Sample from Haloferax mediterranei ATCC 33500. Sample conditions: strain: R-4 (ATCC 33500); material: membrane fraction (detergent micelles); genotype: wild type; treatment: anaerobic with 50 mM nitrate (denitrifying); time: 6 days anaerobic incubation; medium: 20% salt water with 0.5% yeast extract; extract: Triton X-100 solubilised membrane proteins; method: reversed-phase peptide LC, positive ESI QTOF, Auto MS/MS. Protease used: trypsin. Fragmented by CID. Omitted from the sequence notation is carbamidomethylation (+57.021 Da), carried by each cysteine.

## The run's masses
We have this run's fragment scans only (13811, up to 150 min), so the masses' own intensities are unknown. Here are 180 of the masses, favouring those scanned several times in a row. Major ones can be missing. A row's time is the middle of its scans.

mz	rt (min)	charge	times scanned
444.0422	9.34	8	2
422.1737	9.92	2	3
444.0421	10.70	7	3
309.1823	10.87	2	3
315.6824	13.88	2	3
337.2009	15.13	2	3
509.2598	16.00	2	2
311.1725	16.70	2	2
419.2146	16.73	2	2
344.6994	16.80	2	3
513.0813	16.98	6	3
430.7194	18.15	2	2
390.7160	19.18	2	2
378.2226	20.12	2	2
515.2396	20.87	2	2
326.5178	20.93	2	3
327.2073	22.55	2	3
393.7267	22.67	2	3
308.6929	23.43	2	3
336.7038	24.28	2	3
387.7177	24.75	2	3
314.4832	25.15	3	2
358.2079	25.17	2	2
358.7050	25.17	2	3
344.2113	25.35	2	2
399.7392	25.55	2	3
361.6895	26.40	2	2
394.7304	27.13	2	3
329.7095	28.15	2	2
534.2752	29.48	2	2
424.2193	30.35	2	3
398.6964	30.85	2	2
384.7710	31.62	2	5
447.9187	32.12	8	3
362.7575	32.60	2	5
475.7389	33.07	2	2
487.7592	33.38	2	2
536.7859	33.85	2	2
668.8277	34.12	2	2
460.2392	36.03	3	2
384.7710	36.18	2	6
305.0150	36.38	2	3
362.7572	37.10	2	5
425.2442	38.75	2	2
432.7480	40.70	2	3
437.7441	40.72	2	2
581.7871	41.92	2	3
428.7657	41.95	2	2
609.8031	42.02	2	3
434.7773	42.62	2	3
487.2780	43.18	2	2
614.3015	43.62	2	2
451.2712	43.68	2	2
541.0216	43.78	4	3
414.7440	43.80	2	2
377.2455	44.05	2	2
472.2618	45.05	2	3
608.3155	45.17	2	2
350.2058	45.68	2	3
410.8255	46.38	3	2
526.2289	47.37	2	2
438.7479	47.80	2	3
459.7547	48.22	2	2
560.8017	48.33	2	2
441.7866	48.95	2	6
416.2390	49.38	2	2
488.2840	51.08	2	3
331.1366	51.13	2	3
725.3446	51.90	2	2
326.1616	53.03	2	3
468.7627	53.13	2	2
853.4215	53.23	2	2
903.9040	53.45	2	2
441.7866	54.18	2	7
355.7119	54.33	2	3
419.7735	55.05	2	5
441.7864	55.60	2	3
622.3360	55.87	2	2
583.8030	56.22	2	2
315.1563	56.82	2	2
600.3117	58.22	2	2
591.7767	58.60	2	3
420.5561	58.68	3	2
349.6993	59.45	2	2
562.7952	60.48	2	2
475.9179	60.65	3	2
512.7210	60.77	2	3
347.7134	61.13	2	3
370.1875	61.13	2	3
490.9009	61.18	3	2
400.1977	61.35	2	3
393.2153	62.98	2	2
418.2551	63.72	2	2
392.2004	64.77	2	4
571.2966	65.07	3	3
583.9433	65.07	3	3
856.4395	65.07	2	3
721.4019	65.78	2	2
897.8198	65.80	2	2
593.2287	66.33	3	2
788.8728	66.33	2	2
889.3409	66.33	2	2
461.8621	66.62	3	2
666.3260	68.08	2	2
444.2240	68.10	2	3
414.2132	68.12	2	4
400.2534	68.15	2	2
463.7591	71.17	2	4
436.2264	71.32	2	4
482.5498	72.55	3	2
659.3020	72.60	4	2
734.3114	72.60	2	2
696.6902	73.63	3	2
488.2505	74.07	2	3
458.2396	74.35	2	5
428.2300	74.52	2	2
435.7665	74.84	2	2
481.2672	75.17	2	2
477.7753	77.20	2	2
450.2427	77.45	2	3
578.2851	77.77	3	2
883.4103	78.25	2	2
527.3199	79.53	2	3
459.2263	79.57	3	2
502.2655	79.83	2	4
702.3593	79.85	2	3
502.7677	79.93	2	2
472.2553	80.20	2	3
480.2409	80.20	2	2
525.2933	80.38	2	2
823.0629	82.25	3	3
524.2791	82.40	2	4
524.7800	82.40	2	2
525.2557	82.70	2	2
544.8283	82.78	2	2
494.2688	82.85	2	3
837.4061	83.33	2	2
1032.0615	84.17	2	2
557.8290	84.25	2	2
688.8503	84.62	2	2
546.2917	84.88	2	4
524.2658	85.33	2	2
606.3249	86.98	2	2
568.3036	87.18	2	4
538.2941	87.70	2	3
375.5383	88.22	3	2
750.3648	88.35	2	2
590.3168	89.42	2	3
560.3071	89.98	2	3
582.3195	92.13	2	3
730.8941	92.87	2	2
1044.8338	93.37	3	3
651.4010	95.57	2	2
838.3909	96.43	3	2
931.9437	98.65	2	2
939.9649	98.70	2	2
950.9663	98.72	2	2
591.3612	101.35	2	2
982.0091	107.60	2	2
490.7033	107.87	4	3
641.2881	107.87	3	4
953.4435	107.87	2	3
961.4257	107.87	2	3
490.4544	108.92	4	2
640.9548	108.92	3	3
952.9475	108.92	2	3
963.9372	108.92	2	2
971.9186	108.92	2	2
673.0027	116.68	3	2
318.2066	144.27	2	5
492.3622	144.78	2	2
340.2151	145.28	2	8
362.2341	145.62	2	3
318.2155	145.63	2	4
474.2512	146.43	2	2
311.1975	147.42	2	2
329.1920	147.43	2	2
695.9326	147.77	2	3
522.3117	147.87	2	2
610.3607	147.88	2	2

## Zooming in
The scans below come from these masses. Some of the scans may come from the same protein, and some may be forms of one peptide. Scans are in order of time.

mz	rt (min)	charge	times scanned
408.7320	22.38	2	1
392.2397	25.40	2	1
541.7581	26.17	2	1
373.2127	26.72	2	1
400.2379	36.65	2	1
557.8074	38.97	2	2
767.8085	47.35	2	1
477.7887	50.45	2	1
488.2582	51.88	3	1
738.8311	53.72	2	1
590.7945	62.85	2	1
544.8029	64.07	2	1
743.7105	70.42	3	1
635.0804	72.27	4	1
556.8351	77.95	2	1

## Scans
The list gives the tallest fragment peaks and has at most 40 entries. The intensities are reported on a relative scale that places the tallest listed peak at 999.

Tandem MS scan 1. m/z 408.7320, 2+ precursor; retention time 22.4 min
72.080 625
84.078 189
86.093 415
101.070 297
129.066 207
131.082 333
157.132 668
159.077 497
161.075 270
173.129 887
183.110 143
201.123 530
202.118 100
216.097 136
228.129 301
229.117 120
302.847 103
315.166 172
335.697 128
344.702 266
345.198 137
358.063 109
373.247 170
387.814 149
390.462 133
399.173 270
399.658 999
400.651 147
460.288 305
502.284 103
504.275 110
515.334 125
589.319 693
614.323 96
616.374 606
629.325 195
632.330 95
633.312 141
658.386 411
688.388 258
Explained peaks: {"y4": 460.288, "y5": 589.319, "y6": 688.388, "y6(2+)": 344.702, "b2": 129.066, "y6-18(2+)": 335.697, "a2": 101.070, "imm V": 72.080}
Interpretation: GAVETAIR
Chance of being right: 90%
Alternative assignments: none
Source protein: Right-handed parallel beta-helix repeat-containing protein (HFX_6471, I3RBH7)

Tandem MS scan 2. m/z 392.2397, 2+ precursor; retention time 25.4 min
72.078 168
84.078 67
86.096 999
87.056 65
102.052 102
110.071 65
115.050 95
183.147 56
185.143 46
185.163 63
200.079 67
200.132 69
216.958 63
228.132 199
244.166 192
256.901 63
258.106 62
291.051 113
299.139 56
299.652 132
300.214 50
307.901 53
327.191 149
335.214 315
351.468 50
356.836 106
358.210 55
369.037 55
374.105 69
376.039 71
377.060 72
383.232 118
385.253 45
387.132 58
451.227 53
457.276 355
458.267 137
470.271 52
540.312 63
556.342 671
Explained peaks: {"y2": 244.166, "y3": 358.210, "y4": 457.276, "y5": 556.342, "y6(2+)": 335.214, "b2": 115.050, "b3": 228.132, "b6": 540.312, "a2": 87.056, "precursor-18(2+)": 383.232, "imm V": 72.078, "imm L/I": 86.096}
Interpretation: GGIVVNPK
Chance of being right: 95%
Alternative assignments: none
Source protein: Glutamate dehydrogenase (gdhA1, I3R4R3)

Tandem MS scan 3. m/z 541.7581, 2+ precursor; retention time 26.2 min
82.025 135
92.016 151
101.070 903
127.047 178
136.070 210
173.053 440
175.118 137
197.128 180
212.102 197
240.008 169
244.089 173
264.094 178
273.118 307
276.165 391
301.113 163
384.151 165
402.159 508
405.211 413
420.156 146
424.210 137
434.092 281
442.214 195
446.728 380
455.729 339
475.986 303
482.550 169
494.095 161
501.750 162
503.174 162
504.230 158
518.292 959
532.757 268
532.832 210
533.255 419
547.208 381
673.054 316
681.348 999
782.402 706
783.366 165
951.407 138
Explained peaks: {"y1": 175.118, "y2": 276.165, "y3": 405.211, "y4": 518.292, "y5": 681.348, "y6": 782.402, "y7(2+)": 455.729, "b2": 173.053, "b3": 301.113, "b4": 402.159, "y7-18(2+)": 446.728, "b4-18": 384.151, "b5-18": 547.208, "a3": 273.118, "precursor-18(2+)": 532.757, "internal DQ": 244.089, "imm Q": 101.070}
Interpretation: GDQTYLETR
Chance of being right: 99%
Alternative assignments: none
Source protein: DJ-1/PfpI family protein (pfpI, I3R4A3)

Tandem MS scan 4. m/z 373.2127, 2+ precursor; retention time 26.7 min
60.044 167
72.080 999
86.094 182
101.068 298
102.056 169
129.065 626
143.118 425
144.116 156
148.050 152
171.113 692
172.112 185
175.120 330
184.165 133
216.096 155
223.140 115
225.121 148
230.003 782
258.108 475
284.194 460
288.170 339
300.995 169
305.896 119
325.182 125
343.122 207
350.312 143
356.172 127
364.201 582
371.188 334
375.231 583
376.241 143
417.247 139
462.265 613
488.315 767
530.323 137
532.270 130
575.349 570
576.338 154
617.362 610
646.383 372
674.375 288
Explained peaks: {"y1": 175.120, "y3": 375.231, "y4": 488.315, "y5": 617.362, "y6": 674.375, "b2": 129.065, "b3": 258.108, "b4": 371.188, "precursor-18(2+)": 364.201, "imm S": 60.044, "imm L/I": 86.094}
Interpretation: AGEISIR
Chance of being right: 98%
Alternative assignments: none
Source protein: Right-handed parallel beta-helix repeat-containing protein (HFX_6471, I3RBH7)

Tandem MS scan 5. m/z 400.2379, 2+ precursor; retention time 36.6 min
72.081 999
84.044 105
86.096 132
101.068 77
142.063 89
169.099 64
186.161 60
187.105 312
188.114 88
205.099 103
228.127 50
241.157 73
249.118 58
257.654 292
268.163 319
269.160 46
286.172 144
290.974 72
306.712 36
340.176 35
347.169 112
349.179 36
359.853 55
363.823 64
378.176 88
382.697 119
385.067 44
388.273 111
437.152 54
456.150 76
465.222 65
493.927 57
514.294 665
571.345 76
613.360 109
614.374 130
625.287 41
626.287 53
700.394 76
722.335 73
Explained peaks: {"y4": 514.294, "y4(2+)": 257.654, "y5": 613.360, "y6": 700.394, "b2": 187.105, "b3": 286.172, "b2-18": 169.099, "b3-18": 268.163, "imm V": 72.081, "imm E-18": 84.044, "imm L/I": 86.096}
Interpretation: VSVPLER
Chance of being right: 85%
Alternative assignments: none
Source protein: Glutamate dehydrogenase (gdhA1, I3R4R3)

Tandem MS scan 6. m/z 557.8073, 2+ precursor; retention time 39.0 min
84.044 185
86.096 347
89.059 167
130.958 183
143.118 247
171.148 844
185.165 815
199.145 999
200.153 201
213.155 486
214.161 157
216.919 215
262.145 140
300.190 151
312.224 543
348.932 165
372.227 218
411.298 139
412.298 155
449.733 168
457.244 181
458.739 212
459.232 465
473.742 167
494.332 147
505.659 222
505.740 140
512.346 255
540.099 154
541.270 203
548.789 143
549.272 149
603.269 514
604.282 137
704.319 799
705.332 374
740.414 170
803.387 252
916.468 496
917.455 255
Explained peaks: {"y5": 603.269, "y6": 704.319, "y7": 803.387, "y8": 916.468, "y8(2+)": 458.739, "b2": 199.145, "b3": 312.224, "b4": 411.298, "b5": 512.346, "y8-18(2+)": 449.733, "b5-18": 494.332, "a2": 171.148, "imm E-18": 84.044, "imm L/I": 86.096}
Interpretation: VVIVTPDESR
Chance of being right: 90%
Alternative assignments: none
Source protein: Potassium channel protein (kch, I3R7U9)

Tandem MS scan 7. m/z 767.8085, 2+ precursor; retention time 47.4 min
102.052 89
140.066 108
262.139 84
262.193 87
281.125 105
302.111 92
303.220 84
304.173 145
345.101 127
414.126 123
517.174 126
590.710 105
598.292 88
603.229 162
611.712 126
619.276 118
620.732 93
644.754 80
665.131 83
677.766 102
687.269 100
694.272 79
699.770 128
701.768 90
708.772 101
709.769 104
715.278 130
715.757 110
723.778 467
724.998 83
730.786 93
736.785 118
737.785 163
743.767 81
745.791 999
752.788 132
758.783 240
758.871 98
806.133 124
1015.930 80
Explained peaks: no assignments
Interpretation: no confident match

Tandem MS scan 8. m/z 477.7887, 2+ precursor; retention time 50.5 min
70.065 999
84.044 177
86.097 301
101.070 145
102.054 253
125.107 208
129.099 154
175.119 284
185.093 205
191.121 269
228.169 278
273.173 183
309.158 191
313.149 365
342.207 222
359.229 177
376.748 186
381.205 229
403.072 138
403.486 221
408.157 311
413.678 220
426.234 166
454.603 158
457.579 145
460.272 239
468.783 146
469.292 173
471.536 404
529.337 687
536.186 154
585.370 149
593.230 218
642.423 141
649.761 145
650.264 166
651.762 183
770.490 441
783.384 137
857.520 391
Explained peaks: {"y1": 175.119, "y5": 529.337, "y6": 642.423, "y7": 770.490, "y8": 857.520, "b2": 185.093, "b3": 313.149, "b4": 426.234, "y3-17": 342.207, "precursor-18(2+)": 468.783, "imm P": 70.065, "imm Q-17": 84.044, "imm L/I": 86.097, "imm Q": 101.070}
Interpretation: PSQIGLALR
Chance of being right: 98%
Alternative assignments: none
Source protein: Small ribosomal subunit protein uS15 (rps15P, I3R3R6)

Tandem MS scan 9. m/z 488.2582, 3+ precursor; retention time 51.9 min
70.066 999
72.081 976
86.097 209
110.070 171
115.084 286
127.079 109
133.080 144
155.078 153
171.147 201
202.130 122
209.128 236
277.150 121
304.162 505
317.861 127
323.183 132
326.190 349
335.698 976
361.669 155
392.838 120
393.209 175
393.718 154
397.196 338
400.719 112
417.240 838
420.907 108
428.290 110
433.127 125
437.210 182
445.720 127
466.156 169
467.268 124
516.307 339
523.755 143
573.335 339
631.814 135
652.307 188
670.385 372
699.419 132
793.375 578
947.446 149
Explained peaks: {"y2": 304.162, "y3": 417.240, "y3(2+)": 209.128, "y4": 516.307, "y5": 573.335, "y6": 670.385, "y6(2+)": 335.698, "y7(2+)": 393.209, "b8": 793.375, "b8(2+)": 397.196, "b9(2+)": 445.720, "b10": 947.446, "b11(2+)": 523.755, "a2": 115.084, "internal AHLD": 437.210, "imm P": 70.066, "imm V": 72.081, "imm L/I": 86.097, "imm H": 110.070}
Interpretation: AAAHLDVDPGVIER
Chance of being right: 90%
Alternative assignments: none
Source protein: Glutamate dehydrogenase (gdhA1, I3R4R3)

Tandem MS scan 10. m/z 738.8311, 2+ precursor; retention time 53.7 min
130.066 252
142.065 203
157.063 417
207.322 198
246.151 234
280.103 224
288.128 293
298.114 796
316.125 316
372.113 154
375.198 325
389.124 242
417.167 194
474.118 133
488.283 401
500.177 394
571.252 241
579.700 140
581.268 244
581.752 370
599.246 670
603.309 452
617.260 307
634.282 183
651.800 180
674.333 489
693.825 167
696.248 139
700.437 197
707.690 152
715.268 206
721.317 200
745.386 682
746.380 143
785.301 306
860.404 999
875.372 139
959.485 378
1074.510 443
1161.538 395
Explained peaks: {"y3": 375.198, "y4": 488.283, "y5": 603.309, "y7": 745.386, "y8": 860.404, "y9": 959.485, "y10": 1074.510, "y11": 1161.538, "y11(2+)": 581.268, "b2": 316.125, "b5": 617.260, "b2-18": 298.114, "b4-18": 500.177, "b5-18": 599.246, "b7-18": 785.301}
Interpretation: EWSDVDAADIEAR
Chance of being right: 99%
Alternative assignments: none
Source protein: Small ribosomal subunit protein uS15 (rps15P, I3R3R6)

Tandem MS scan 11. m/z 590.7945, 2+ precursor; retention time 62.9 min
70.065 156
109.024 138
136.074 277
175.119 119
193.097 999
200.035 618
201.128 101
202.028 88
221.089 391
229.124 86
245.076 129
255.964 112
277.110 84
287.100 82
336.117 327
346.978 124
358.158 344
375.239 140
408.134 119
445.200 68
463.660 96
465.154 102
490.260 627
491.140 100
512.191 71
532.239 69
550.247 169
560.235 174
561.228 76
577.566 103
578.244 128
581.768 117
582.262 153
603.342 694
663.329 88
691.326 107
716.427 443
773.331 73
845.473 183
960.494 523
Explained peaks: {"y1": 175.119, "y4": 490.260, "y5": 603.342, "y6": 716.427, "y7": 845.473, "y8": 960.494, "b2": 221.089, "b3": 336.117, "b4": 465.154, "b5": 578.244, "b6": 691.326, "b5-18": 560.235, "a2": 193.097, "a5": 550.247, "a6": 663.329, "internal DE": 245.076, "internal DEL": 358.158, "imm Y": 136.074}
Interpretation: GYDELLDTVR
Chance of being right: 99%
Alternative assignments: none
Source protein: DJ-1/PfpI family protein (pfpI, I3R4A3)

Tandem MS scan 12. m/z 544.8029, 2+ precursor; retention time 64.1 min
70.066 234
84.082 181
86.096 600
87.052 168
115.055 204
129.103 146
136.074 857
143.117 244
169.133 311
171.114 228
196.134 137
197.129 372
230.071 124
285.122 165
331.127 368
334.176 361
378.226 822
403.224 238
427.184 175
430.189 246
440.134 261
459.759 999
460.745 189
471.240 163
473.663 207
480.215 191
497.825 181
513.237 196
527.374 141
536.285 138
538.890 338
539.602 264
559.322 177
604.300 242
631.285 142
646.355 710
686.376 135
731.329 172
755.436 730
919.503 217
Explained peaks: {"y3": 403.224, "y5": 559.322, "y7": 755.436, "y7(2+)": 378.226, "y8(2+)": 459.759, "b2": 171.114, "b3": 334.176, "b7": 686.376, "a2": 143.117, "precursor-17(2+)": 536.285, "internal PV-28": 169.133, "internal PV": 197.129, "imm P": 70.066, "imm L/I": 86.096, "imm Y": 136.074}
Interpretation: GIYPVGVDLR
Chance of being right: 80%
Alternative assignments: none
Source protein: Right-handed parallel beta-helix repeat-containing protein (HFX_6471, I3RBH7), if the peptide is right

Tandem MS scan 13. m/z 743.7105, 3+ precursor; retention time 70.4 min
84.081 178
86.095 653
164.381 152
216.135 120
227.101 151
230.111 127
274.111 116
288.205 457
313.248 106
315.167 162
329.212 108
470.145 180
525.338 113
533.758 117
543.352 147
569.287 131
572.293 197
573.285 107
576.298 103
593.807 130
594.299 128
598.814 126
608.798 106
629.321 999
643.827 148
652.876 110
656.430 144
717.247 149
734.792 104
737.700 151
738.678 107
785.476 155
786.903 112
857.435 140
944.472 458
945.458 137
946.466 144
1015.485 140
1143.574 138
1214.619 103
Explained peaks: {"y2": 288.205, "y5": 629.321, "y5(2+)": 315.167, "y7": 857.435, "y8": 944.472, "b3": 329.212, "b5": 543.352, "b6": 656.430, "b7": 785.476, "b10": 1143.574, "b10(2+)": 572.293, "b11": 1214.619, "b5-18": 525.338, "b11-18(2+)": 598.814, "precursor-18(3+)": 737.700, "internal PE": 227.101, "internal AAS": 230.111, "imm K-17": 84.081, "imm L/I": 86.095}
Interpretation: KVTTILEENDAASDLPEDLR
Chance of being right: 99%
Alternative assignments: none
Source protein: Small ribosomal subunit protein uS15 (rps15P, I3R3R6)

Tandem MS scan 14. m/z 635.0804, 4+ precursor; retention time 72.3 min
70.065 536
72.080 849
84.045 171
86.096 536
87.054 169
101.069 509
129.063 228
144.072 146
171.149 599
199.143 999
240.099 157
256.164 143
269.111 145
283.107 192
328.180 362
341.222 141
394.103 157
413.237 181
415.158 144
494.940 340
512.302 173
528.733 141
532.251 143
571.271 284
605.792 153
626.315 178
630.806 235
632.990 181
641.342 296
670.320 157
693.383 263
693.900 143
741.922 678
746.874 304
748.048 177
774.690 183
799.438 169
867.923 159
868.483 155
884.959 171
Explained peaks: {"y13(2+)": 693.383, "y14(2+)": 741.922, "y14(3+)": 494.940, "y15(2+)": 799.438, "y17(2+)": 884.959, "y18(3+)": 632.990, "b2": 199.143, "b3": 328.180, "b5": 512.302, "b6": 641.342, "a2": 171.149, "internal VELA": 413.237, "imm P": 70.065, "imm V": 72.080, "imm E-18": 84.045, "imm L/I": 86.096, "imm N": 87.054, "imm Q": 101.069}
Interpretation: VVELAEQGNDPSQIGLALRDEGVK
Chance of being right: 90%
Alternative assignments: none
Source protein: Small ribosomal subunit protein uS15 (rps15P, I3R3R6)

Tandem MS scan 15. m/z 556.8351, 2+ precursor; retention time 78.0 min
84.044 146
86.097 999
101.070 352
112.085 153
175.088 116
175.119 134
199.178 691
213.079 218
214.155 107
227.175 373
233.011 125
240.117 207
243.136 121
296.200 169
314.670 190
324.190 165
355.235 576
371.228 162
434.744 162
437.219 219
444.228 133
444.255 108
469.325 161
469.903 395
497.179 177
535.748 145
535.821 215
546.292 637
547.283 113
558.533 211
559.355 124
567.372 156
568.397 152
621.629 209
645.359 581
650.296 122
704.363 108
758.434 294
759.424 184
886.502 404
Explained peaks: {"y1": 175.119, "y4": 546.292, "y5": 645.359, "y7": 886.502, "b2": 227.175, "b3": 355.235, "y5-17(2+)": 314.670, "a2": 199.178, "internal EL": 243.136, "imm E-18": 84.044, "imm L/I": 86.097, "imm Q": 101.070}
Interpretation: LLQLVEELR
Chance of being right: 99%
Alternative assignments: none
Source protein: DNA-directed RNA polymerase subunit Rpo1C (rpoA'', I3R1G3)

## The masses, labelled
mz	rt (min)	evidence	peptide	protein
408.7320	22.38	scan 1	GAVETAIR	Right-handed parallel beta-helix repeat-containing protein (I3RBH7)
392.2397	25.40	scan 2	GGIVVNPK	gdhA1
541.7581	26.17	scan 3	GDQTYLETR	pfpI
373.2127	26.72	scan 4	AGEISIR	Right-handed parallel beta-helix repeat-containing protein (I3RBH7)
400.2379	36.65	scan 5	VSVPLER	gdhA1
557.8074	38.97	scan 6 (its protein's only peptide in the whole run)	VVIVTPDESR	kch (rests on one peptide)
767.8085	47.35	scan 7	no label	-
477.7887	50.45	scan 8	PSQIGLALR	rps15P
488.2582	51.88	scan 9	AAAHLDVDPGVIER	gdhA1
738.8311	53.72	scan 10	EWSDVDAADIEAR	rps15P
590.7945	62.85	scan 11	GYDELLDTVR	pfpI
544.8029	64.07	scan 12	GIYPVGVDLR (uncertain)	Right-handed parallel beta-helix repeat-containing protein (I3RBH7), if the peptide is right
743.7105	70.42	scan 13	KVTTILEENDAASDLPEDLR	rps15P
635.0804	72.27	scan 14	VVELAEQGNDPSQIGLALRDEGVK	rps15P
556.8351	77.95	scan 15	LLQLVEELR	rpoA''

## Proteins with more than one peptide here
- Scans 1 and 4: 2 peptides of Right-handed parallel beta-helix repeat-containing protein (HFX_6471, I3RBH7). These scans cover residues 450-456 and 626-633 of its 1040 residues. Scan 12 may belong here too.
- Scans 2, 5 and 9: 3 peptides of Glutamate dehydrogenase (gdhA1, I3R4R3). These scans cover residues 30-43, 53-59 and 119-126 of its 428 residues.
- Scans 3 and 11: 2 peptides of DJ-1/PfpI family protein (pfpI, I3R4A3). These scans cover residues 55-63 and 97-106 of its 198 residues.
- Scans 8, 10, 13 and 14: 4 peptides of Small ribosomal subunit protein uS15 (rps15P, I3R3R6). These scans cover residues 24-60 and 74-93 of its 155 residues.